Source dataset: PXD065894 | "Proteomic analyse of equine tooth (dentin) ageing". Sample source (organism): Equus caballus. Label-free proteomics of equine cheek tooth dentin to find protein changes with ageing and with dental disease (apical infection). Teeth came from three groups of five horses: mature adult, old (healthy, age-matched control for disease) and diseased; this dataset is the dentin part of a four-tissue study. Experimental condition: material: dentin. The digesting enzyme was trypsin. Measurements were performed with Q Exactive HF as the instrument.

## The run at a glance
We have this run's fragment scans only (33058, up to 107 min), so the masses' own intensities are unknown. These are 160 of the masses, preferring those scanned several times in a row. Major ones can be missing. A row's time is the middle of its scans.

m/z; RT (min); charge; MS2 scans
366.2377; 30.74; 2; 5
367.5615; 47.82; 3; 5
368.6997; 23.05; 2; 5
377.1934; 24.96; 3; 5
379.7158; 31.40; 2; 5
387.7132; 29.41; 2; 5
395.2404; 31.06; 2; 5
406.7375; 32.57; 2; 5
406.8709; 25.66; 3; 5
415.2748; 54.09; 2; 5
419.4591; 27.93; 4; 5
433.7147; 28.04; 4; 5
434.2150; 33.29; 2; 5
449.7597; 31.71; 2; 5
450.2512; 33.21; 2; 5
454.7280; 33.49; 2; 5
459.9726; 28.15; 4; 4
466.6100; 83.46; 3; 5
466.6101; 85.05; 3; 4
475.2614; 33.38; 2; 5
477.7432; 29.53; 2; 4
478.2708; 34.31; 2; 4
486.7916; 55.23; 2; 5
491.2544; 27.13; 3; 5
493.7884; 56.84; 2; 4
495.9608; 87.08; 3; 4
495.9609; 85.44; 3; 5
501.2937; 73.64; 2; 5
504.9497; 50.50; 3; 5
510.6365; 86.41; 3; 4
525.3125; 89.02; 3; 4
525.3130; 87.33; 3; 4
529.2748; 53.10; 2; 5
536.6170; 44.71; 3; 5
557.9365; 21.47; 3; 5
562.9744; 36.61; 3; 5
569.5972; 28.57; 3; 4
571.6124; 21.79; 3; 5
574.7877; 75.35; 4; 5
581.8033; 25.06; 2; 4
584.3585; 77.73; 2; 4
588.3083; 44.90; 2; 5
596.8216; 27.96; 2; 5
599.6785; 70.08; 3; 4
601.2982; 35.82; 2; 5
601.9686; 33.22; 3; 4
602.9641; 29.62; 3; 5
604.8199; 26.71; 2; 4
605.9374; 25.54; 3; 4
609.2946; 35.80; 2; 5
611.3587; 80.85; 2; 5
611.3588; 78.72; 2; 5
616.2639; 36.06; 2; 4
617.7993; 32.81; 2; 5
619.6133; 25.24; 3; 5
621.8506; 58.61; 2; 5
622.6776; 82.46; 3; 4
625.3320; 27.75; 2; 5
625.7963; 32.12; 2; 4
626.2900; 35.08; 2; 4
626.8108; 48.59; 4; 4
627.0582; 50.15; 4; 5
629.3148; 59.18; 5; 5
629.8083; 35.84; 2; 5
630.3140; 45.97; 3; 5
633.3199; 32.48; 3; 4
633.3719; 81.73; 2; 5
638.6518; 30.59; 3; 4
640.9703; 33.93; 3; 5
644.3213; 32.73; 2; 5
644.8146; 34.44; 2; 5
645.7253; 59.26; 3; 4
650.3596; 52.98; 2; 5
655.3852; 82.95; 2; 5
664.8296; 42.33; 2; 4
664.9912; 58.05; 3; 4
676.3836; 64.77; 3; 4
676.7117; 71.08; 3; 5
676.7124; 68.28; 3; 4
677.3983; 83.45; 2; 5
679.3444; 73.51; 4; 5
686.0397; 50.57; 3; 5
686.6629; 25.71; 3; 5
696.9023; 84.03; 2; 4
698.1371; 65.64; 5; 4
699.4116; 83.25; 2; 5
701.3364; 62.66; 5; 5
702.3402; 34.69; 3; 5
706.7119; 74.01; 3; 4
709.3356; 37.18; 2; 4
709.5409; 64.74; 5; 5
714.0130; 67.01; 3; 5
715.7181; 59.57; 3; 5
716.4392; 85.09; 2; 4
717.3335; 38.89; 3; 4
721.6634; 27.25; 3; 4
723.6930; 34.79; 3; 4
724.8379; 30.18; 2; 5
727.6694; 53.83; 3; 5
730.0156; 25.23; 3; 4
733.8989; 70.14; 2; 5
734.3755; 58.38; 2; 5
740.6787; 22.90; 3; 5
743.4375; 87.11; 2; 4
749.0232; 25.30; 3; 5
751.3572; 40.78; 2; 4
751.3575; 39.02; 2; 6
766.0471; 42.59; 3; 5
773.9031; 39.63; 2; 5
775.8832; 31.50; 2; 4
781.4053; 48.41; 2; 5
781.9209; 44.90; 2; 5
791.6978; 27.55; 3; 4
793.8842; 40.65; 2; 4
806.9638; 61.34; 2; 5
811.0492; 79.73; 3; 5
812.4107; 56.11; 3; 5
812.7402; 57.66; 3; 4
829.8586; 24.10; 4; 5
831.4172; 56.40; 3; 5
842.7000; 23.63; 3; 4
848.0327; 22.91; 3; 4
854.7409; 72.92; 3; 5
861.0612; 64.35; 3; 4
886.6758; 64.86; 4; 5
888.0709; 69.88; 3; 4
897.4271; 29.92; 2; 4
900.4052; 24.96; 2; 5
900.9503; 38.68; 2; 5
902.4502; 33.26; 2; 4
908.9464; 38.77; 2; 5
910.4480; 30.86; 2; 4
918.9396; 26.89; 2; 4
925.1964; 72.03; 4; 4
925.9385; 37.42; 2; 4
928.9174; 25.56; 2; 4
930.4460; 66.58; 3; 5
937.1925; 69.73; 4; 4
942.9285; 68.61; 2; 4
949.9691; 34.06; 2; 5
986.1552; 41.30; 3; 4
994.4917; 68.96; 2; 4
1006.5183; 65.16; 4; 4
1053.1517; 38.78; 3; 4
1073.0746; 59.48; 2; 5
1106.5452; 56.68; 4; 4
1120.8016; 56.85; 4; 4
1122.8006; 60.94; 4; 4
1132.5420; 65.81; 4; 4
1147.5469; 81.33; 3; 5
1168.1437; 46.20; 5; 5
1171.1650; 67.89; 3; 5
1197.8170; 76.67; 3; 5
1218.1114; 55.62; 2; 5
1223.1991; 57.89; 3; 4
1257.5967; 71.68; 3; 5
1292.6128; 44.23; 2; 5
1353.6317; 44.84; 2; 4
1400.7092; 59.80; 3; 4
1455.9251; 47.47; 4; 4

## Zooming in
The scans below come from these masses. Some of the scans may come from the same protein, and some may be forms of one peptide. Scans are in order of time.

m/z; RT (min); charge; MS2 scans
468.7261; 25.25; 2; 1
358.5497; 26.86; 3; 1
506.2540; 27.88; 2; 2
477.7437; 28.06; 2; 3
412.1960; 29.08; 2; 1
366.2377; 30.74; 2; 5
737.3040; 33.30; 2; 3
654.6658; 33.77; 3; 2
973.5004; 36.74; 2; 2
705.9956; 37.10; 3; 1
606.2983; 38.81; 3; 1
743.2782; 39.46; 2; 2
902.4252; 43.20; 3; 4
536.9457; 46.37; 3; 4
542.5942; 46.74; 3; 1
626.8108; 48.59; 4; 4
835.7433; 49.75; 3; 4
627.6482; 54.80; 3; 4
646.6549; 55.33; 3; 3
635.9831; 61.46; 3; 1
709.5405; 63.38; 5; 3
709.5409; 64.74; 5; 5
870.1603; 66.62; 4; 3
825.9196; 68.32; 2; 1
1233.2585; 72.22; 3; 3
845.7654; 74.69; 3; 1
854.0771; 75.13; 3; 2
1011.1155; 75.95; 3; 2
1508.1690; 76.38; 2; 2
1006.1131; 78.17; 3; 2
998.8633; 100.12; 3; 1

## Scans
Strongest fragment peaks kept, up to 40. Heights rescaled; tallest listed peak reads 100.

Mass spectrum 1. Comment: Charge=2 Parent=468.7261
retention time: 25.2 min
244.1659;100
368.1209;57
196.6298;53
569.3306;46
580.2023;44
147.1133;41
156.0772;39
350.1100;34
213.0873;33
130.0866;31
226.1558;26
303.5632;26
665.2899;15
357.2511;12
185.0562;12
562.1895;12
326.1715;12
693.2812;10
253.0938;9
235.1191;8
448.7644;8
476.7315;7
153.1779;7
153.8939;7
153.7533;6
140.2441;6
Ions assigned:
147.1133	y(1)
244.1659	y(2)
357.2511	y(3)
569.3306	y(5)
368.1209	b(3)
580.2023	b(5)
693.2812	b(6)
130.0866	y(1)-NH3
226.1558	y(2)-H2O
350.1100	b(3)-H2O
562.1895	b(5)-H2O
665.2899	a(6)
213.0873	int PN(deam)
235.1191	int HP
253.0938	int DH
326.1715	int PN(deam)L
Putative peptide: DDHPN(deam)LPK
Probability: 99%

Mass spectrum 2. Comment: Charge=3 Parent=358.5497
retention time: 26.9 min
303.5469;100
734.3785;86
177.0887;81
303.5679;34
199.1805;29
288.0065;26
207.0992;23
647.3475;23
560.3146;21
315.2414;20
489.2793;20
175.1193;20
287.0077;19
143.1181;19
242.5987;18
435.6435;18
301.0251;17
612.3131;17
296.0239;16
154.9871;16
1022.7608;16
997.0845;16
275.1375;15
Ions assigned:
175.1193	y(1)
489.2793	y(3)
560.3146	y(4)
647.3475	y(5)
734.3785	y(6)
199.1805	a(2)
Putative peptide: ILLSSAKE(cam)R
Probability: 40%
Also possible: ILLSSAK(cam)ER (prob. 35%)
The peaks do not settle the modification site.

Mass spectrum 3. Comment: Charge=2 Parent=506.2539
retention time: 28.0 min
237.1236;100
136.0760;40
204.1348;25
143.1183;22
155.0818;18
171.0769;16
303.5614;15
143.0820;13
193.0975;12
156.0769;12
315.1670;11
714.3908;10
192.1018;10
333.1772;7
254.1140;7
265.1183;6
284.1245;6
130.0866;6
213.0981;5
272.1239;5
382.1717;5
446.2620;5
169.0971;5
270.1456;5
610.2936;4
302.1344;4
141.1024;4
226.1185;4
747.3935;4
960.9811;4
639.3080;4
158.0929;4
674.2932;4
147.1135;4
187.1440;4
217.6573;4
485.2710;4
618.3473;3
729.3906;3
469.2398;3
Ions assigned:
147.1135	y(1)
333.1772	y(2)
446.2620	y(3)
618.3473	y(5)
747.3935	y(6)
265.1183	b(2)
130.0866	y(1)-NH3
315.1670	y(2)-H2O
237.1236	a(2)
284.1245	int EAT-H2O
302.1344	int EAT
136.0760	imm(Y)
Putative peptide: TYEATLE(cam)K
Probability: 70%

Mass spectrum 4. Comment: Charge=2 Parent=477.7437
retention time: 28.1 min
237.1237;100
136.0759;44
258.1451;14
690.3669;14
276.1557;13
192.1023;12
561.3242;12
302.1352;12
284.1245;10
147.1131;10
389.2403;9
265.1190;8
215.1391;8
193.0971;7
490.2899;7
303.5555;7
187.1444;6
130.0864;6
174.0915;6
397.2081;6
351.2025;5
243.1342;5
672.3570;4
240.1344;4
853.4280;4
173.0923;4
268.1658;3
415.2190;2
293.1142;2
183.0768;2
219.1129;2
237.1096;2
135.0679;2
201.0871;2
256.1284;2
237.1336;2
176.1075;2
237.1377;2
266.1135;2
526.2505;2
Ions assigned:
147.1131	y(1)
276.1557	y(2)
389.2403	y(3)
490.2899	y(4)
561.3242	y(5)
690.3669	y(6)
853.4280	y(7)
265.1190	b(2)
130.0864	y(1)-NH3
258.1451	y(2)-H2O
237.1336	y(4)-NH3++
672.3570	y(6)-H2O
237.1237	a(2)
173.0923	int AT
183.0768	int EA-H2O
187.1444	int TL-CO
201.0871	int EA
215.1391	int TL
243.1342	int LE
284.1245	int EAT-H2O
293.1142	int YE
302.1352	int EAT
415.2190	int EATL
136.0759	imm(Y)
Putative peptide: TYEATLEK
Probability: 99%

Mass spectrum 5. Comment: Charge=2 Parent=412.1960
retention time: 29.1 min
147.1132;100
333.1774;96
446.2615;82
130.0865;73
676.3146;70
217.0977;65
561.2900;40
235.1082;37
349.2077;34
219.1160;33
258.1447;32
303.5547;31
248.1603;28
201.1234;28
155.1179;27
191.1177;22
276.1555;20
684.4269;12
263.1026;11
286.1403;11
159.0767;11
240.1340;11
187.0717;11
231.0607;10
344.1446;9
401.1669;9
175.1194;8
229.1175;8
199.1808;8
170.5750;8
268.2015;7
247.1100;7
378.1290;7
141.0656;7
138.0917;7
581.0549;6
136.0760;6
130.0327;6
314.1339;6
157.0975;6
Ions assigned:
147.1132	y(1)
276.1555	y(2)
333.1774	y(3)
446.2615	y(4)
561.2900	y(5)
676.3146	y(6)
263.1026	b(2)
378.1290	b(3)
130.0865	y(1)-NH3
258.1447	y(2)-H2O
235.1082	a(2)
159.0767	int GE-CO
187.0717	int GE
201.1234	int DL-CO
229.1175	int DL
231.0607	int N(deam)D
286.1403	int DLG
344.1446	int N(deam)DL
401.1669	int N(deam)DLG
Putative peptide: FN(deam)DLGEK
Probability: 99%

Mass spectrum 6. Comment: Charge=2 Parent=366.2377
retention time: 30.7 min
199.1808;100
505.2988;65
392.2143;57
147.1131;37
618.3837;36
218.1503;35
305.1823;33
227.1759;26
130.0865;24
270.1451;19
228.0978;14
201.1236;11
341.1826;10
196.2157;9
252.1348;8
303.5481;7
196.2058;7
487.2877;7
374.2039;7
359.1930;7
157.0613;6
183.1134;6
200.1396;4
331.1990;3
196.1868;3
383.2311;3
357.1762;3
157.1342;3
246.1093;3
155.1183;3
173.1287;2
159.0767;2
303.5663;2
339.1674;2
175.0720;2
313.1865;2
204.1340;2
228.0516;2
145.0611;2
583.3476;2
Ions assigned:
147.1131	y(1)
218.1503	y(2)
305.1823	y(3)
392.2143	y(4)
505.2988	y(5)
618.3837	y(6)
227.1759	b(2)
130.0865	y(1)-NH3
200.1396	y(2)-H2O
201.1236	y(2)-NH3
374.2039	y(4)-H2O
487.2877	y(5)-H2O
199.1808	a(2)
157.0613	int SS-H2O
159.0767	int SA
175.0720	int SS
228.0978	int SSA-H2O
246.1093	int SSA
359.1930	int LSSA
Putative peptide: ILLSSAK
Probability: 99%

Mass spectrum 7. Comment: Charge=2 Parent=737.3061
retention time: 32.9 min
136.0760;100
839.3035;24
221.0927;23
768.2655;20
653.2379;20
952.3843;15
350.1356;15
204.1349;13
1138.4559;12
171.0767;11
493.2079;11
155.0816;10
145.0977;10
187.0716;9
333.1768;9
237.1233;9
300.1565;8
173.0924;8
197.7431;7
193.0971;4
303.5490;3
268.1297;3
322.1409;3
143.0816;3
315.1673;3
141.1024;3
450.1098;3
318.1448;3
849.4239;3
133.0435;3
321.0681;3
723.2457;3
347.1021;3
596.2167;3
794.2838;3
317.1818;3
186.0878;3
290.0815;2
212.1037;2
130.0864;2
Ions assigned:
333.1768	y(2)
493.2079	y(3)
653.2379	y(4)
768.2655	y(5)
839.3035	y(6)
952.3843	y(7)
1138.4559	y(9)
173.0924	b(2)
130.0864	y(1)-NH3
315.1673	y(2)-H2O
155.0816	b(2)-H2O
318.1448	b(3)-H2O
145.0977	a(2)
187.0716	int GE
193.0971	int YG-CO
221.0927	int YG
300.1565	int GEL
321.0681	int C(cam)C(cam)
322.1409	int TYG
347.1021	int C(cam)E(cam)
350.1356	int YGE
133.0435	imm(C(cam))
136.0760	imm(Y)
Putative peptide: ATYGELADC(cam)C(cam)E(cam)K
Probability: 50%
Also possible: ATYGELADC(cam)C(cam)EK(cam) (prob. 20%)
The peaks do not settle the modification site.

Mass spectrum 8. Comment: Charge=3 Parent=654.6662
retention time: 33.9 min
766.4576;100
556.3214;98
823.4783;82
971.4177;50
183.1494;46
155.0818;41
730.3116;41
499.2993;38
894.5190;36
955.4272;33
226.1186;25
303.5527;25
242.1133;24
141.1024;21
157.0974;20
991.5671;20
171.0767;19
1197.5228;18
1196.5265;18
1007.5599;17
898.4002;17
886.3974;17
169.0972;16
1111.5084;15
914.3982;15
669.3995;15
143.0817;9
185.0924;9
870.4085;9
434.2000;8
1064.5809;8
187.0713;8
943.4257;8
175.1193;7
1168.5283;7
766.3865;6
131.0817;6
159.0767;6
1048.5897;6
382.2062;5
Ions assigned:
175.1193	y(1)
499.2993	y(5)
556.3214	y(6)
669.3995	y(7)
766.4576	y(8)
823.4783	y(9)
894.5190	y(10)
991.5671	y(11)
1048.5897	y(12)
730.3116	b(8)
914.3982	b(10)
971.4177	b(11)
1196.5265	b(14)
886.3974	a(10)
943.4257	a(11)
1168.5283	a(14)
141.1024	int PA-CO
143.0817	int GP(ox)-CO
155.0818	int GP
157.0974	int VG
159.0767	int GE-CO
169.0972	int PA
171.0767	int GP(ox)
185.0924	int P(ox)A
187.0713	int GE
226.1186	int AGP
242.1133	int AGP(ox)
1197.5228	b(14) M+1
Putative peptide: SGDRGEAGP(ox)AGPAGPIGPVGAR
Probability: 35%

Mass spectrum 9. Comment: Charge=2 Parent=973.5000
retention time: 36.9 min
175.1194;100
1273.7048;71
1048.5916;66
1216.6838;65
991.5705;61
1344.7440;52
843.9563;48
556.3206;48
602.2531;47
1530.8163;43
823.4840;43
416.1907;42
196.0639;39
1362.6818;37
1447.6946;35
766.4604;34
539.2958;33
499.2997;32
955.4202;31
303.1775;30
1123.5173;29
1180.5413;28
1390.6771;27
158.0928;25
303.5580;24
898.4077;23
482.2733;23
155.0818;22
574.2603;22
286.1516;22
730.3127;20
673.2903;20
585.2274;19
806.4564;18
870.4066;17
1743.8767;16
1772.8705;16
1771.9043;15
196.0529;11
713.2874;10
Ions assigned:
175.1194	y(1)
303.1775	y(3)
499.2997	y(5)
556.3206	y(6)
766.4604	y(8)
823.4840	y(9)
991.5705	y(11)
1048.5916	y(12)
1216.6838	y(14)
1273.7048	y(15)
1344.7440	y(16)
1530.8163	y(18)
843.9563	y(19)++
416.1907	b(4)
602.2531	b(6)
673.2903	b(7)
730.3127	b(8)
898.4077	b(10)
955.4202	b(11)
1123.5173	b(13)
1180.5413	b(14)
1390.6771	b(16)
1447.6946	b(17)
158.0928	y(1)-NH3
286.1516	y(3)-NH3
482.2733	y(5)-NH3
539.2958	y(6)-NH3
806.4564	y(9)-NH3
585.2274	b(6)-NH3
713.2874	b(8)-NH3
574.2603	a(6)
870.4066	a(10)
1362.6818	a(16)
155.0818	int GP
Putative peptide: SGDRGEAGPAGPAGPIGPVGAR
Probability: 99%

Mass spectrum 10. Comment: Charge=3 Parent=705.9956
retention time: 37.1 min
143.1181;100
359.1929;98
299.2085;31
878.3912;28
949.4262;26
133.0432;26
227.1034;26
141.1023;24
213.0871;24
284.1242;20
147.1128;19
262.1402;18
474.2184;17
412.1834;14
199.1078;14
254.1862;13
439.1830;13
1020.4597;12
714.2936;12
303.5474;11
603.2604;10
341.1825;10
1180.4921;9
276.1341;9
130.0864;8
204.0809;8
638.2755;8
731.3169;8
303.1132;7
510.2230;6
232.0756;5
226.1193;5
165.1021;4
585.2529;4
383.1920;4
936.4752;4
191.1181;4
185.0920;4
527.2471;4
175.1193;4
Ions assigned:
147.1128	y(1)
262.1402	y(2)
359.1929	y(3)
474.2184	y(4)
603.2604	y(5)
731.3169	y(6)
878.3912	y(7)
949.4262	y(8)
1020.4597	y(9)
1180.4921	y(10)
299.2085	b(2)
936.4752	b(8)
130.0864	y(1)-NH3
341.1825	y(3)-H2O
585.2529	y(5)-H2O
714.2936	y(6)-NH3
141.1023	b(2)-H2O++
143.1181	a(1)
185.0920	int PD-CO
199.1078	int PE-CO
204.0809	int C(cam)A-CO
213.0871	int PD
227.1034	int PE
232.0756	int C(cam)A
276.1341	int FQ
284.1242	int PDA
303.1132	int C(cam)AA
412.1834	int PDAQ
439.1830	int PEPD
510.2230	int PEPDA
638.2755	int PEPDAQ
133.0432	imm(C(cam))
Putative peptide: (cam)-LKPEPDAQC(cam)AAFQEDPDK
Probability: 65%
Also possible: LK(cam)PEPDAQC(cam)AAFQEDPDK (prob. 5%)
The peaks do not settle the modification site.

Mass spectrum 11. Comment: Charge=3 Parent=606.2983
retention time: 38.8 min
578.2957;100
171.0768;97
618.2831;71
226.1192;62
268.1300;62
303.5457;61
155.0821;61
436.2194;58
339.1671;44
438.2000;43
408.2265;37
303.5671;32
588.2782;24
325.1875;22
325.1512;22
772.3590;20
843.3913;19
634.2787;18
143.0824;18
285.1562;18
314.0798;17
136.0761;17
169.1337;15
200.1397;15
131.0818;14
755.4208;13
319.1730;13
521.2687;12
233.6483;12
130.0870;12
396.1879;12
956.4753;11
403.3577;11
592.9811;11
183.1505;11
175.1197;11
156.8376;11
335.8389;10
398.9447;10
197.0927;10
Ions assigned:
175.1197	y(1)
319.1730	y(3)
618.2831	y(6)
772.3590	y(8)
843.3913	y(9)
956.4753	y(10)
155.0821	b(2)
268.1300	b(3)
325.1512	b(4)
521.2687	b(6)
578.2957	b(7)
226.1192	int AGP
339.1671	int AGPP(ox)
Putative peptide: GPP(ox)GPVGP(ox)P(ox)GLAGPP(ox)GESGR
Probability: 65%

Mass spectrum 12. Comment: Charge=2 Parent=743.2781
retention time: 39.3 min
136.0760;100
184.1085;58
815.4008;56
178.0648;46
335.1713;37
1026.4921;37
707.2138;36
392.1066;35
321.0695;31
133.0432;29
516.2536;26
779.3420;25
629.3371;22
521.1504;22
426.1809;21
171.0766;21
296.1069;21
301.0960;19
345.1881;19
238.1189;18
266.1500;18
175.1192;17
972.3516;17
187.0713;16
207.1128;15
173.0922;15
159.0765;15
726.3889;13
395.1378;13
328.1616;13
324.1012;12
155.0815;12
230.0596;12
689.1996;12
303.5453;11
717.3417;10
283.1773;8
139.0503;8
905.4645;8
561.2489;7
Ions assigned:
779.3420	y(7)
321.0695	b(2)
392.1066	b(3)
521.1504	b(4)
707.2138	b(6)
972.3516	b(9)
173.0922	y(2)-H2O
689.1996	b(6)-H2O
133.0432	a(1)
266.1500	int PPA
395.1378	int AC(cam)Y
426.1809	int PPAC(cam)
136.0760	imm(Y)
Putative peptide: C(cam)C(cam)AEADPPAC(cam)YAT
Probability: 90%

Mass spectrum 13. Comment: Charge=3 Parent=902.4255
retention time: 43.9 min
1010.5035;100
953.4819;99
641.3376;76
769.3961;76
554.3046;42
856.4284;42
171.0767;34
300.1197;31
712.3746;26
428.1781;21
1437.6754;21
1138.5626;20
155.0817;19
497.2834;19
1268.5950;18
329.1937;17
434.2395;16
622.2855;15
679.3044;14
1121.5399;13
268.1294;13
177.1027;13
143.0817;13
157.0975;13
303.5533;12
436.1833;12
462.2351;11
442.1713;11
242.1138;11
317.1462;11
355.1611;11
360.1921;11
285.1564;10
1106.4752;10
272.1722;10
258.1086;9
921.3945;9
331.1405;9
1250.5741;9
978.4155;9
Ions assigned:
272.1722	y(2)
329.1937	y(3)
497.2834	y(5)
554.3046	y(6)
641.3376	y(7)
712.3746	y(8)
769.3961	y(9)
856.4284	y(10)
953.4819	y(11)
1010.5035	y(12)
1138.5626	y(13)
1437.6754	y(16)
462.2351	b(5)
1268.5950	b(14)
1121.5399	y(13)-NH3
331.1405	b(4)-H2O
1250.5741	b(14)-H2O
177.1027	a(2)
434.2395	a(5)
143.0817	int P(ox)G-CO
155.0817	int GP
171.0767	int P(ox)G
242.1138	int GPS
258.1086	int EQ
268.1294	int GPP(ox)
300.1197	int P(ox)GE
355.1611	int PP(ox)GS
428.1781	int P(ox)GEQ
Putative peptide: GFSGLQGPP(ox)GPP(ox)GSP(ox)GEQGPSGASGPAGPR
Probability: 30%

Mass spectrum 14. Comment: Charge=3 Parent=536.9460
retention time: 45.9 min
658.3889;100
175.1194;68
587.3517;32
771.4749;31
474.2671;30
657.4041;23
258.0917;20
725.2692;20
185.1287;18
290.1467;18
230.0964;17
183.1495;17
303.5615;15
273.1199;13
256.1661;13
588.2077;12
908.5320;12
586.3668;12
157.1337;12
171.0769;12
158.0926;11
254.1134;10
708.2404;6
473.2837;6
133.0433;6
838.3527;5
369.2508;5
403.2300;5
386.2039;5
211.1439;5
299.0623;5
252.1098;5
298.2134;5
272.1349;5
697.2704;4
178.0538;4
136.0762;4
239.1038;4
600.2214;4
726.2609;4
Ions assigned:
175.1194	y(1)
290.1467	y(2)
403.2300	y(3)
474.2671	y(4)
587.3517	y(5)
658.3889	y(6)
771.4749	y(7)
908.5320	y(8)
211.1439	b(2)
838.3527	b(7)
158.0926	y(1)-NH3
272.1349	y(2)-H2O
273.1199	y(2)-NH3
386.2039	y(3)-NH3
183.1495	a(2)
157.1337	int LA-CO
185.1287	int LA
230.0964	int PC(cam)-CO
252.1098	int NH
256.1661	int ALA
258.0917	int PC(cam)
298.2134	int LAL
369.2508	int LALA
588.2077	int PC(cam)SEN
725.2692	int PC(cam)SENH
133.0433	imm(C(cam))
Putative peptide: LPC(cam)SENHLALALN(deam)R
Probability: 99%

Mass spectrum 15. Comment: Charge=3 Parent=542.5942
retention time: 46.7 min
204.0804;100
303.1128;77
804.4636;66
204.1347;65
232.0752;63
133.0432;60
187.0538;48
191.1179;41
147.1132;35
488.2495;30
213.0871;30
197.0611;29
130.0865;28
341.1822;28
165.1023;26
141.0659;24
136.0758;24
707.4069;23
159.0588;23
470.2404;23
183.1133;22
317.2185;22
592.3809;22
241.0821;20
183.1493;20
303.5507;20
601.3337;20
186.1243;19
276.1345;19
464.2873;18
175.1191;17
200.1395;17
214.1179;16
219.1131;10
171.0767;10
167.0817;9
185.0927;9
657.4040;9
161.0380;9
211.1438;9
Ions assigned:
147.1132	y(1)
204.1347	y(2)
317.2185	y(3)
464.2873	y(4)
592.3809	y(5)
707.4069	y(6)
804.4636	y(7)
232.0752	b(2)
303.1128	b(3)
130.0865	y(1)-NH3
186.1243	y(2)-H2O
133.0432	a(1)
204.0804	a(2)
185.0927	int DP-CO
191.1179	int AF-CO
213.0871	int DP
219.1131	int AF
276.1345	int FQ
341.1822	int PDK
488.2495	int PDKF
601.3337	int PDKFL
Putative peptide: C(cam)AAFQEDPDKFLGK
Probability: 99%

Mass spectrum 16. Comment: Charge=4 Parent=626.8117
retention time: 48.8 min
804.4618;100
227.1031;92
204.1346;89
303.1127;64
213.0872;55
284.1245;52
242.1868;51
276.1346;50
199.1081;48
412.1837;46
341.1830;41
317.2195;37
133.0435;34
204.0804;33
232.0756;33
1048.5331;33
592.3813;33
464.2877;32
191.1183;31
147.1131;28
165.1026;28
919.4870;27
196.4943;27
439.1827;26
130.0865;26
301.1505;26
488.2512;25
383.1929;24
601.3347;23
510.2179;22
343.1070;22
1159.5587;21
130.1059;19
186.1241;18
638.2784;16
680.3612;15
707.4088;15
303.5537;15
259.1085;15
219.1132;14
Compared with scan 15, this peptide measures about 878.46 Da heavier. Shared peaks include that scan's y(1), y(2), y(3), y(4), y(5), y(6) and y(7).
Ions assigned:
147.1131	y(1)
204.1346	y(2)
317.2195	y(3)
464.2877	y(4)
592.3813	y(5)
707.4088	y(6)
804.4618	y(7)
919.4870	y(8)
1048.5331	y(9)
242.1868	b(2)
680.3612	b(6)
130.0865	y(1)-NH3
186.1241	y(2)-H2O
1159.5587	y(10)-NH3
284.1245	int PDA
303.1127	int C(cam)AA
341.1830	int PDK
412.1837	int PDAQ
439.1827	int PEPD
488.2512	int PDKF
510.2179	int PEPDA
601.3347	int PDKFL
638.2784	int PEPDAQ
133.0435	imm(C(cam))
Putative peptide: LKPEPDAQC(cam)AAFQEDPDKFLGK
Probability: 99%

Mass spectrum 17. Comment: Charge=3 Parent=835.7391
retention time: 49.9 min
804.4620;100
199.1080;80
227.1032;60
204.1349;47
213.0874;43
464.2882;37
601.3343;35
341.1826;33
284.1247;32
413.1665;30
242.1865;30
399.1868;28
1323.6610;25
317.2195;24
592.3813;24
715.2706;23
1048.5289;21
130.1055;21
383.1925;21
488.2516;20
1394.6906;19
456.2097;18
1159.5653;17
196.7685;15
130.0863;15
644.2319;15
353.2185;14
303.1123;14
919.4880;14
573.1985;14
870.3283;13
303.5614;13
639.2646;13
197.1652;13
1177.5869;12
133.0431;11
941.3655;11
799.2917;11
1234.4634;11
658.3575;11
Against scan 16, the neutral mass is about 0.98 Da heavier. The peaks in common include that scan's b(2), y(2), y(3), y(4), y(5), y(7), y(8) and y(9).
Ions assigned:
204.1349	y(2)
317.2195	y(3)
464.2882	y(4)
592.3813	y(5)
804.4620	y(7)
919.4880	y(8)
1048.5289	y(9)
1323.6610	y(11)
1394.6906	y(12)
242.1865	b(2)
130.0863	y(1)-NH3
1159.5653	y(10)-NH3
284.1247	int PDA
303.1123	int C(cam)AA
341.1826	int PDK
413.1665	int EPDA
456.2097	int DPDK
488.2516	int PDKF
573.1985	int PDAQ(deam)C(cam)
601.3343	int PDKFL
639.2646	int PEPDAQ(deam)
644.2319	int PDAQ(deam)C(cam)A
658.3575	int PDKFLG
133.0431	imm(C(cam))
Putative peptide: LKPEPDAQ(deam)C(cam)AAFQEDPDKFLGK
Probability: 70%
Also possible: LKPEPDAQC(cam)AAFQEDPDKFLGK with an M+1 precursor (prob. 10%)
Either deamidation, or the instrument picked a heavier isotope.

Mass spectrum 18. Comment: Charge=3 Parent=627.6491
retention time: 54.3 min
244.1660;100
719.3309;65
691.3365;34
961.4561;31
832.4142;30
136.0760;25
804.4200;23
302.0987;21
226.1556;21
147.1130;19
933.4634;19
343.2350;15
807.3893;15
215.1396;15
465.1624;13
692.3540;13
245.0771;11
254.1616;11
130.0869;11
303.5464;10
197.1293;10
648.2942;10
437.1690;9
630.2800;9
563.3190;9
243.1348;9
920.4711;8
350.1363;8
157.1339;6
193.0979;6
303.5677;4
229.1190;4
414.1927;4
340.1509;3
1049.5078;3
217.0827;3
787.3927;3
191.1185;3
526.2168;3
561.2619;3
Ions assigned:
147.1130	y(1)
244.1660	y(2)
343.2350	y(3)
563.3190	y(5)
807.3893	y(7)
920.4711	y(8)
1049.5078	y(9)
254.1616	b(2)
414.1927	b(3)
561.2619	b(4)
648.2942	b(5)
719.3309	b(6)
832.4142	b(7)
961.4561	b(8)
130.0869	y(1)-NH3
226.1556	y(2)-H2O
630.2800	b(5)-H2O
691.3365	a(6)
804.4200	a(7)
933.4634	a(8)
197.1293	int VP
215.1396	int LE-CO
217.0827	int DE-CO
229.1190	int LD
243.1348	int LE
245.0771	int DE
302.0987	int DEG
350.1363	int EGY
465.1624	int DEGY
136.0760	imm(Y)
Putative peptide: RPC(cam)FSALELDEGYVPK
Probability: 99%

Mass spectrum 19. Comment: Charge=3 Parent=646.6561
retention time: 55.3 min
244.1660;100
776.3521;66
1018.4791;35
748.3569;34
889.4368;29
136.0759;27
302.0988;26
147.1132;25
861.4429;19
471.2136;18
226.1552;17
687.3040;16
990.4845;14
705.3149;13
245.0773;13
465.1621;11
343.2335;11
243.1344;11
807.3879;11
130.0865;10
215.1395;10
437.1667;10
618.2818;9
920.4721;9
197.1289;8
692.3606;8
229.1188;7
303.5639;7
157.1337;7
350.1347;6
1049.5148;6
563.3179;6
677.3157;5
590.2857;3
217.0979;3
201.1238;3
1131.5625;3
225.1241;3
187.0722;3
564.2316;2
Compared with scan 18, the neutral mass is about 57.02 Da heavier. Shared peaks include that scan's y(1), y(2), y(3), y(5), y(7), y(8) and y(9). Moved by the same mass: scan 18's b(3) to 471.2136, b(4) to 618.2818, b(5) to 705.3149, b(6) to 776.3521, b(7) to 889.4368.
Ions assigned:
147.1132	y(1)
244.1660	y(2)
343.2335	y(3)
563.3179	y(5)
692.3606	y(6)
807.3879	y(7)
920.4721	y(8)
1049.5148	y(9)
471.2136	b(3)
618.2818	b(4)
705.3149	b(5)
776.3521	b(6)
889.4368	b(7)
1018.4791	b(8)
1131.5625	b(9)
130.0865	y(1)-NH3
226.1552	y(2)-H2O
687.3040	b(5)-H2O
590.2857	a(4)
677.3157	a(5)
748.3569	a(6)
861.4429	a(7)
990.4845	a(8)
187.0722	int EG
197.1289	int VP
201.1238	int LD-CO
215.1395	int LE-CO
225.1241	int LE-H2O
229.1188	int LD
243.1344	int LE
245.0773	int DE
302.0988	int DEG
350.1347	int EGY
465.1621	int DEGY
136.0759	imm(Y)
Putative peptide: (cam)-RPC(cam)FSALELDEGYVPK
Probability: 75%

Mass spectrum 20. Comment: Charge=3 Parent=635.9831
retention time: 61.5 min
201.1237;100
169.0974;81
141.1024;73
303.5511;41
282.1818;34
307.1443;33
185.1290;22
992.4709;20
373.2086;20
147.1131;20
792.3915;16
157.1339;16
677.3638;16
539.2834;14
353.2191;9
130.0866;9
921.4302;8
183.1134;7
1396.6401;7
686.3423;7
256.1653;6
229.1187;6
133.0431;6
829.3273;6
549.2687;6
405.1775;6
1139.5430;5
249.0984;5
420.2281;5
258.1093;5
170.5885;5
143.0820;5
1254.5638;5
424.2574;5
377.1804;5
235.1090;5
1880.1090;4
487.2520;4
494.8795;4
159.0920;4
Ions assigned:
147.1131	y(1)
307.1443	y(2)
420.2281	y(3)
549.2687	y(4)
677.3638	y(5)
792.3915	y(6)
921.4302	y(7)
992.4709	y(8)
1139.5430	y(9)
1254.5638	y(10)
1396.6401	y(12)
229.1187	b(2)
130.0866	y(1)-NH3
201.1237	a(2)
256.1653	int ALA
258.1093	int AAD
282.1818	int LPA
353.2191	int PALA
405.1775	int AADF
424.2574	int PALAA
539.2834	int PALAAD
133.0431	imm(C(cam))
Putative peptide: DLPALAADFAEDKEIC(cam)K
Probability: 99%

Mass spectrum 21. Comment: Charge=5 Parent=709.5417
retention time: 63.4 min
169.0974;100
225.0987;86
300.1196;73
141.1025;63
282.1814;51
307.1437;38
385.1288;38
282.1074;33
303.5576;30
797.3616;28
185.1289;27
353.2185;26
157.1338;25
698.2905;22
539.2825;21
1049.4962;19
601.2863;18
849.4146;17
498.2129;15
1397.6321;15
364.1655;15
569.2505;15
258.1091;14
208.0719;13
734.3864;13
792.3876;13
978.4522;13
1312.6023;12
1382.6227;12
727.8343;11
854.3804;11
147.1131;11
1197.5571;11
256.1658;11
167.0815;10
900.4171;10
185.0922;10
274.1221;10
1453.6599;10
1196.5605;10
Ions assigned:
147.1131	y(1)
307.1437	y(2)
734.3864	y(5)
849.4146	y(6)
978.4522	y(7)
1049.4962	y(8)
1196.5605	y(9)
1382.6227	y(11)
1453.6599	y(12)
792.3876	y(21)+++
225.0987	b(2)
385.1288	b(3)
498.2129	b(4)
569.2505	b(5)
698.2905	b(6)
797.3616	b(7)
1397.6321	b(12)
256.1658	int ALA
258.1091	int AAD
282.1074	int PSD-H2O
282.1814	int LPA
300.1196	int PSD
353.2185	int PALA
539.2825	int PALAAD
1197.5571	y(9) M+1
Putative peptide: SHC(cam)IAEVKEDDLPSDLPALAADFAEDKE(cam)IC(cam)K
Probability: 40%
Also possible: SHC(cam)IAEVKEDDLPSDLPALAADFAEDK(cam)EIC(cam)K (prob. 30%)
The peaks do not settle the modification site.

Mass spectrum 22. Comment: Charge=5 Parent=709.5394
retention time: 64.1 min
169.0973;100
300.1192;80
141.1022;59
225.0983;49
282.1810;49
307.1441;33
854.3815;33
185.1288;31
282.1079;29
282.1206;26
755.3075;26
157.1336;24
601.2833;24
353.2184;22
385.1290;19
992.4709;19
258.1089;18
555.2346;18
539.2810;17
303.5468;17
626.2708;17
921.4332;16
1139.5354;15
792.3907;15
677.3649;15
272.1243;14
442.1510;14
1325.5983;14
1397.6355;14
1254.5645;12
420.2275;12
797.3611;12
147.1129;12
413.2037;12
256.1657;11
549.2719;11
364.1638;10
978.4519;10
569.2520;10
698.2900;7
Ions assigned:
147.1129	y(1)
307.1441	y(2)
420.2275	y(3)
549.2719	y(4)
677.3649	y(5)
792.3907	y(6)
921.4332	y(7)
992.4709	y(8)
1139.5354	y(9)
1254.5645	y(10)
1325.5983	y(11)
282.1206	b(2)
442.1510	b(3)
555.2346	b(4)
626.2708	b(5)
755.3075	b(6)
854.3815	b(7)
256.1657	int ALA
258.1089	int AAD
282.1079	int PSD-H2O
282.1810	int LPA
300.1192	int PSD
353.2184	int PALA
413.2037	int DLPS
539.2810	int PALAAD
Putative peptide: (cam)-SHC(cam)IAEVKEDDLPSDLPALAADFAEDKEIC(cam)K
Probability: 35%
Also possible: SH(cam)C(cam)IAEVKEDDLPSDLPALAADFAEDKEIC(cam)K (prob. 20%); SHC(cam)IAEVKEDDLPSD(cam)LPALAADFAEDKEIC(cam)K (prob. 15%)
The peaks do not settle the modification site.

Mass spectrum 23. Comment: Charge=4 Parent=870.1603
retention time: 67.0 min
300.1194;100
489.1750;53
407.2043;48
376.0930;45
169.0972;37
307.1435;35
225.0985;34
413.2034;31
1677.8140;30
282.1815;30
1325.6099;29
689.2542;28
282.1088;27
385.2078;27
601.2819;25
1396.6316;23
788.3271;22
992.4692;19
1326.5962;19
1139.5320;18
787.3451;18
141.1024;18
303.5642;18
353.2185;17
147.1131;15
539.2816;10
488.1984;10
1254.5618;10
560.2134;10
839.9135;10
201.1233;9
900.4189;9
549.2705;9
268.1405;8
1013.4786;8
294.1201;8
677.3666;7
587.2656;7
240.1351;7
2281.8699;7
Compared with scan 20, this peptide measures about 1571.68 Da heavier. Recurring here: scan 20's y(1), y(2), y(4), y(5), y(8), y(9), y(10) and y(12).
Ions assigned:
147.1131	y(1)
307.1435	y(2)
549.2705	y(4)
677.3666	y(5)
992.4692	y(8)
1139.5320	y(9)
1254.5618	y(10)
1325.6099	y(11)
1396.6316	y(12)
1677.8140	y(15)
225.0985	b(2)
376.0930	b(3)
489.1750	b(4)
560.2134	b(5)
689.2542	b(6)
788.3271	b(7)
141.1024	int PA-CO
169.0972	int PA
282.1088	int PSD-H2O
282.1815	int LPA
300.1194	int PSD
353.2185	int PALA
413.2034	int DLPS
488.1984	int KEDD
539.2816	int PALAAD
Putative peptide: SHC(triox)IAEVKEDDLPSDLPALAADFAEDKEIC(cam)K
Probability: 90%

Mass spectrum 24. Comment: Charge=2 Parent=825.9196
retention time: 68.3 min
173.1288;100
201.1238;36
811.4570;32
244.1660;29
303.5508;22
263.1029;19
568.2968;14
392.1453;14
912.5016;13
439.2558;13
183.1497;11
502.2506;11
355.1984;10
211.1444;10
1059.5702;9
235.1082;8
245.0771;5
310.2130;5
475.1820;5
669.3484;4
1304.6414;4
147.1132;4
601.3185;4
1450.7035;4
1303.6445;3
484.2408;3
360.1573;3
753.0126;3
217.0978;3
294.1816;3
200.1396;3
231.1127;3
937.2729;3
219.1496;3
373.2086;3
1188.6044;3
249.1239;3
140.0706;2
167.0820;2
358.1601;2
Ions assigned:
147.1132	y(1)
244.1660	y(2)
373.2086	y(3)
502.2506	y(4)
601.3185	y(5)
811.4570	y(7)
912.5016	y(8)
1059.5702	y(9)
1188.6044	y(10)
1303.6445	y(11)
1450.7035	y(12)
201.1238	b(2)
355.1984	y(3)-H2O
484.2408	y(4)-H2O
173.1288	a(2)
183.1497	int PL-CO
211.1444	int PL
231.1127	int FT-H2O
235.1082	int FD-CO
245.0771	int DQ(deam)
249.1239	int FT
263.1029	int FD
310.2130	int PLV
358.1601	int VEE
392.1453	int FDQ(deam)
439.2558	int PLVE
568.2968	int PLVEE
1304.6414	y(11) M+1
Putative peptide: TVFDQ(deam)FTPLVEEPK
Probability: 99%

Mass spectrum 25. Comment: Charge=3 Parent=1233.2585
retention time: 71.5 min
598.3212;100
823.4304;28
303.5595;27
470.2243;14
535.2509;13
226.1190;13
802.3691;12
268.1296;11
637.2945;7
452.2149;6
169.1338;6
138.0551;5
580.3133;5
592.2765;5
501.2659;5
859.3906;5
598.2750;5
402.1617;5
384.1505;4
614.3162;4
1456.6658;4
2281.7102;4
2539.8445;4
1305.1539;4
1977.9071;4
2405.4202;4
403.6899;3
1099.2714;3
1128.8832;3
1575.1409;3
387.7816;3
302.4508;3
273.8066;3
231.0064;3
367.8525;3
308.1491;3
Ions assigned:
501.2659	y(4)
598.3212	y(5)
823.4304	y(7)
402.1617	b(5)
1456.6658	b(17)
580.3133	y(5)-H2O
384.1505	b(5)-H2O
637.2945	b(8)-H2O
226.1190	int PQ
268.1296	int GP(ox)P
452.2149	int PPQE
535.2509	int P(ox)GP(ox)PGP
Putative peptide: TGDAGPVGP(ox)P(ox)GP(ox)PGPPGPP(ox)GPPSGGFDFSFLPQPPQEK
Probability: 5%
Also possible: TGDAGPVGPP(ox)GP(ox)P(ox)GPPGP(ox)PGPPSGGFDFSFLPQPPQEK (prob. 5%); TGDAGPVGP(ox)P(ox)GPP(ox)GPPGP(ox)PGPPSGGFDFSFLPQPPQEK (prob. 5%); TGDAGPVGPP(ox)GP(ox)PGPP(ox)GP(ox)PGPPSGGFDFSFLPQPPQEK (prob. 5%)
The peaks do not settle the modification site.

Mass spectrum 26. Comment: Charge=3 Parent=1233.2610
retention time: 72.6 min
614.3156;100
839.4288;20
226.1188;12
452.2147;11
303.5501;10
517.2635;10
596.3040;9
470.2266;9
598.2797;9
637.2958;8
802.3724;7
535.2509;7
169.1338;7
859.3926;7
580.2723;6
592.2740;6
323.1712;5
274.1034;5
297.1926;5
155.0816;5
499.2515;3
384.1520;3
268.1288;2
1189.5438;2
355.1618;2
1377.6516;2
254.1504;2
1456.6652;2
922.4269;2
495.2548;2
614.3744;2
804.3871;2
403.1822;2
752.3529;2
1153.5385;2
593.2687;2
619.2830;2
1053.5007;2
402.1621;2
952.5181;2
Ions assigned:
517.2635	y(4)
614.3156	y(5)
839.4288	y(7)
952.5181	y(8)
274.1034	b(3)
402.1621	b(5)
598.2797	b(7)
752.3529	b(9)
922.4269	b(11)
1189.5438	b(14)
1456.6652	b(17)
499.2515	y(4)-H2O
596.3040	y(5)-H2O
384.1520	b(5)-H2O
580.2723	b(7)-H2O
637.2958	b(8)-H2O
155.0816	int GP
226.1188	int PQ
254.1504	int GPV
268.1288	int GPP(ox)
323.1712	int PQP
535.2509	int PP(ox)GPP(ox)G
Putative peptide: TGDAGPVGPP(ox)GPP(ox)GP(ox)PGPPGPPSGGFDFSFLPQPP(ox)QEK
Probability: 15%
Also possible: TGDAGPVGPP(ox)GP(ox)PGPP(ox)GPPGPPSGGFDFSFLPQPP(ox)QEK (prob. 15%)
The peaks do not settle the modification site.

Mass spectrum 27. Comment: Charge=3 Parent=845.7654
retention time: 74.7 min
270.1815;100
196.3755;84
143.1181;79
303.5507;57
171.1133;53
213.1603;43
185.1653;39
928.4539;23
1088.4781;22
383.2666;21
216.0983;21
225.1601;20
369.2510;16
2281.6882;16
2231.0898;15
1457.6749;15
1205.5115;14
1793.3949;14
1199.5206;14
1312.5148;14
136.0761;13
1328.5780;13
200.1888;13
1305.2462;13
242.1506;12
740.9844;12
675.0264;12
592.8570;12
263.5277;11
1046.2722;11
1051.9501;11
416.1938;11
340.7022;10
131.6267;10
Ions assigned:
928.4539	y(7)
1088.4781	y(8)
1457.6749	y(11)
171.1133	b(2)
270.1815	b(3)
383.2666	b(4)
1199.5206	y(9)-NH3
143.1181	a(2)
185.1653	int LV-CO
213.1603	int LV
216.0983	int SQ
242.1506	int LQ
136.0761	imm(Y)
Putative peptide: GLVLVAFSQYLQQC(cam)PFEDH(cam)VK
Probability: 25%
Also possible: GLVLVAFSQYLQQC(cam)PFE(cam)DHVK (prob. 5%); GLVLVAFSQYLQQC(cam)PFED(cam)HVK (prob. 5%)
The peaks do not settle the modification site.

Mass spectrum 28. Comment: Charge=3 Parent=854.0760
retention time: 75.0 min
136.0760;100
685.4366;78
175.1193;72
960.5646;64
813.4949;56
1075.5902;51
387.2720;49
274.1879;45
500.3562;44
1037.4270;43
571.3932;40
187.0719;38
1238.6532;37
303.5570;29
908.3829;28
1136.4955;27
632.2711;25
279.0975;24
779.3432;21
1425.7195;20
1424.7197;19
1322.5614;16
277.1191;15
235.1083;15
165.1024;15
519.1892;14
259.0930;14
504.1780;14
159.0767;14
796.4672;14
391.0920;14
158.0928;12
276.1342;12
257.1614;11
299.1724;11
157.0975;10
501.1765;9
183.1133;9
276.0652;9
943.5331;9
Ions assigned:
175.1193	y(1)
274.1879	y(2)
387.2720	y(3)
500.3562	y(4)
571.3932	y(5)
685.4366	y(6)
813.4949	y(7)
960.5646	y(8)
1075.5902	y(9)
1238.6532	y(10)
1424.7197	y(12)
519.1892	b(4)
632.2711	b(5)
779.3432	b(6)
908.3829	b(7)
1037.4270	b(8)
1136.4955	b(9)
1322.5614	b(11)
158.0928	y(1)-NH3
257.1614	y(2)-NH3
796.4672	y(7)-NH3
943.5331	y(8)-NH3
501.1765	b(4)-H2O
157.0975	int VG
159.0767	int GE-CO
187.0719	int GE
259.0930	int EE
276.0652	int N(deam)C(cam)
276.1342	int FQ
277.1191	int FE
279.0975	int YD
299.1724	int NAL
391.0920	int N(deam)C(cam)D
504.1780	int N(deam)C(cam)DL
136.0760	imm(Y)
1425.7195	y(12) M+1
Putative peptide: KN(deam)C(cam)DLFEEVGEYDFQNALIVR
Probability: 95%

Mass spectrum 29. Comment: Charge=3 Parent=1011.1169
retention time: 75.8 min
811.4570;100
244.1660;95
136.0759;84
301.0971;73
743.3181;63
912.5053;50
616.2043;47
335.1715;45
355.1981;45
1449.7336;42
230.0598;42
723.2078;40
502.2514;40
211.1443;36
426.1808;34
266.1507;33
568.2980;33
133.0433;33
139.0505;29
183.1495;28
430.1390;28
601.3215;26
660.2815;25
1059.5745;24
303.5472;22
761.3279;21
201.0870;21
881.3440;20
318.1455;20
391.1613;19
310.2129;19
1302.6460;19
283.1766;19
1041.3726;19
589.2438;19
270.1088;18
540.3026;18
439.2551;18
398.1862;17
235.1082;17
Ions assigned: no assignments
Putative peptide: unidentified

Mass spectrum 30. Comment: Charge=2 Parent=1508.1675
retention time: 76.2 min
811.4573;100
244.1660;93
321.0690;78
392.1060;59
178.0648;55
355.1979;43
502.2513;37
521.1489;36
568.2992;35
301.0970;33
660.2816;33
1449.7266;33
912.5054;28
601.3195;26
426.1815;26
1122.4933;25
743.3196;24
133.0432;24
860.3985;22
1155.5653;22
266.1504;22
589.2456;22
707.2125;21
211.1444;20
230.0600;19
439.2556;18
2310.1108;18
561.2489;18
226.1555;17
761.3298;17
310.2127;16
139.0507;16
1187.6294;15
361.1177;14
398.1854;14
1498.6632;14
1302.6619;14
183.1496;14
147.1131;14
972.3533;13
Compared with scan 12, this peptide measures about 1529.78 Da heavier. Shared peaks include scan 12's b(2), b(3), b(4), b(6) and b(9).
Ions assigned:
147.1131	y(1)
244.1660	y(2)
502.2513	y(4)
601.3195	y(5)
811.4573	y(7)
912.5054	y(8)
1187.6294	y(10)
1302.6619	y(11)
1449.7266	y(12)
321.0690	b(2)
392.1060	b(3)
521.1489	b(4)
707.2125	b(6)
972.3533	b(9)
226.1555	y(2)-H2O
355.1979	y(3)-H2O
133.0432	a(1)
183.1496	int PL-CO
211.1444	int PL
266.1504	int PPA
310.2127	int PLV
361.1177	int C(cam)AE
426.1815	int PPAC(cam)
439.2556	int PLVE
568.2992	int PLVEE
589.2456	int PPAC(cam)Y
660.2816	int PPAC(cam)YA
Putative peptide: C(cam)C(cam)AEADPPAC(cam)YATVFDQFTPLVEEPK
Probability: 99%

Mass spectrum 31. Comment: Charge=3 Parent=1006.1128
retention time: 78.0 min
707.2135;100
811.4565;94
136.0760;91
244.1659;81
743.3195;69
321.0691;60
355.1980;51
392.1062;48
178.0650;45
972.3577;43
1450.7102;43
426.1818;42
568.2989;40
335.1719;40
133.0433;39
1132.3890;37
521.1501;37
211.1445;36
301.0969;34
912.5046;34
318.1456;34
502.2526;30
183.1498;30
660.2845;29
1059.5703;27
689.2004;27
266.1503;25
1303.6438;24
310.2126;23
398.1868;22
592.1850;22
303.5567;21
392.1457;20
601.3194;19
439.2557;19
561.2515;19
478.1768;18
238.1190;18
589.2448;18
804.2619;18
Against scan 30, the neutral mass is about 1.00 Da heavier. The peaks in common include scan 30's b(4), b(6), b(9), y(2), y(4), y(5), y(7) and y(8). Shifted by that mass: scan 30's y(11) to 1303.6438, y(12) to 1450.7102.
Ions assigned:
244.1659	y(2)
502.2526	y(4)
601.3194	y(5)
811.4565	y(7)
912.5046	y(8)
1059.5703	y(9)
1303.6438	y(11)
1450.7102	y(12)
321.0691	b(2)
392.1062	b(3)
521.1501	b(4)
592.1850	b(5)
707.2135	b(6)
804.2619	b(7)
972.3577	b(9)
1132.3890	b(10)
355.1980	y(3)-H2O
689.2004	b(6)-H2O
133.0433	a(1)
183.1498	int PL-CO
211.1445	int PL
266.1503	int PPA
310.2126	int PLV
392.1457	int FDQ(deam)
426.1818	int PPAC(cam)
439.2557	int PLVE
568.2989	int PLVEE
589.2448	int PPAC(cam)Y
660.2845	int PPAC(cam)YA
136.0760	imm(Y)
Putative peptide: C(cam)C(cam)AEADPPAC(cam)YATVFDQ(deam)FTPLVEEPK
Probability: 95%

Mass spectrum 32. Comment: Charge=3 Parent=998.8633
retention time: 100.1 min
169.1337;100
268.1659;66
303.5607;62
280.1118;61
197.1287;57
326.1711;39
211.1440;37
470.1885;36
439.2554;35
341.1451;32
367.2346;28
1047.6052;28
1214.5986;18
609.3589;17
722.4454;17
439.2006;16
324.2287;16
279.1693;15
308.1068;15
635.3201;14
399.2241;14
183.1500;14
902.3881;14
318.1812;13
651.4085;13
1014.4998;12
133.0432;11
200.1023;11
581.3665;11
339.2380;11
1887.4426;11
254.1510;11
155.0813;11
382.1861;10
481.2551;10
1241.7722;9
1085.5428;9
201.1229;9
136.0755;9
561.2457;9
Ions assigned:
279.1693	y(2)
439.2006	y(3)
635.3201	y(5)
211.1440	b(2)
324.2287	b(3)
651.4085	b(6)
722.4454	b(7)
1047.6052	b(10)
183.1500	a(2)
133.0432	imm(C(cam))
Putative peptide: LPIIDVAPLDIGAPDQEFGIDIGPVC(cam)FL
Probability: 90%

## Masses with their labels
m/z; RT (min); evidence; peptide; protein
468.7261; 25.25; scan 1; DDHPN(deam)LPK; ALB
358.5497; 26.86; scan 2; ILLSSAKE(cam)R (only a guess); ALB, if the peptide is right
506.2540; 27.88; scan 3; TYEATLE(cam)K (uncertain); ALB, if the peptide is right
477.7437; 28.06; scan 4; TYEATLEK; ALB
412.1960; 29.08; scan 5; FN(deam)DLGEK; ALB
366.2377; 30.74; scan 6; ILLSSAK; ALB
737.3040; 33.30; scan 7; ATYGELADC(cam)C(cam)E(cam)K (uncertain); ALB, if the peptide is right
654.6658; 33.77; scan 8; SGDRGEAGP(ox)AGPAGPIGPVGAR (only a guess); COL1A1, if the peptide is right
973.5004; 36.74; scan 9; SGDRGEAGPAGPAGPIGPVGAR; COL1A1
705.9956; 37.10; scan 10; (cam)-LKPEPDAQC(cam)AAFQEDPDK (uncertain); ALB, if the peptide is right
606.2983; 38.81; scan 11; GPP(ox)GPVGP(ox)P(ox)GLAGPP(ox)GESGR (uncertain); COL1A1, if the peptide is right
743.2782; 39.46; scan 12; C(cam)C(cam)AEADPPAC(cam)YAT; a variant or close relative of ALB
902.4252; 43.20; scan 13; GFSGLQGPP(ox)GPP(ox)GSP(ox)GEQGPSGASGPAGPR (only a guess); COL1A1, if the peptide is right
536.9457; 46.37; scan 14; LPC(cam)SENHLALALN(deam)R; ALB
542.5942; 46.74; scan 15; C(cam)AAFQEDPDKFLGK; ALB
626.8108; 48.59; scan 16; LKPEPDAQC(cam)AAFQEDPDKFLGK; ALB
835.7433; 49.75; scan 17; LKPEPDAQ(deam)C(cam)AAFQEDPDKFLGK (uncertain); ALB, if the peptide is right
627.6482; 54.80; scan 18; RPC(cam)FSALELDEGYVPK; ALB
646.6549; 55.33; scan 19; (cam)-RPC(cam)FSALELDEGYVPK (uncertain); ALB, if the peptide is right
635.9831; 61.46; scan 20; DLPALAADFAEDKEIC(cam)K; ALB
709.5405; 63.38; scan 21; SHC(cam)IAEVKEDDLPSDLPALAADFAEDKE(cam)IC(cam)K (only a guess); ALB, if the peptide is right
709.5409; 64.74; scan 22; (cam)-SHC(cam)IAEVKEDDLPSDLPALAADFAEDKEIC(cam)K (only a guess); ALB, if the peptide is right
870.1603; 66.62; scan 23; SHC(triox)IAEVKEDDLPSDLPALAADFAEDKEIC(cam)K; ALB
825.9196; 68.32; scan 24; TVFDQ(deam)FTPLVEEPK; ALB
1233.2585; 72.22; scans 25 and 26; TGDAGPVGPP(ox)GPP(ox)GP(ox)PGPPGPPSGGFDFSFLPQPP(ox)QEK (only a guess); COL1A1, if the peptide is right
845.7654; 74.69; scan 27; GLVLVAFSQYLQQC(cam)PFEDH(cam)VK (only a guess); ALB, if the peptide is right
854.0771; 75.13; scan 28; KN(deam)C(cam)DLFEEVGEYDFQNALIVR; ALB
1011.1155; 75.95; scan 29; not assigned; -
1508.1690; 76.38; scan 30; C(cam)C(cam)AEADPPAC(cam)YATVFDQFTPLVEEPK; a variant or close relative of ALB
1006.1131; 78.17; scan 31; C(cam)C(cam)AEADPPAC(cam)YATVFDQ(deam)FTPLVEEPK; a variant or close relative of ALB
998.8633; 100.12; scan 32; LPIIDVAPLDIGAPDQEFGIDIGPVC(cam)FL; COL1A1

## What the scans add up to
- Scans 1, 4, 5, 6, 12, 14, 15, 16, 18, 20, 23, 24, 28, 30 and 31: 14 peptides of Albumin (ALB, P35747) or of its close relatives. Scans 2, 3, 7, 10, 17, 19, 21, 22 and 27 may belong here too.
- Scans 9 and 32: 2 peptides of Collagen type I alpha 1 chain (COL1A1, A0A9L0RB71). These scans cover residues 1054-1075 and 1428-1455 of its 1455 residues. Scans 8, 11, 13, 25 and 26 may belong here too.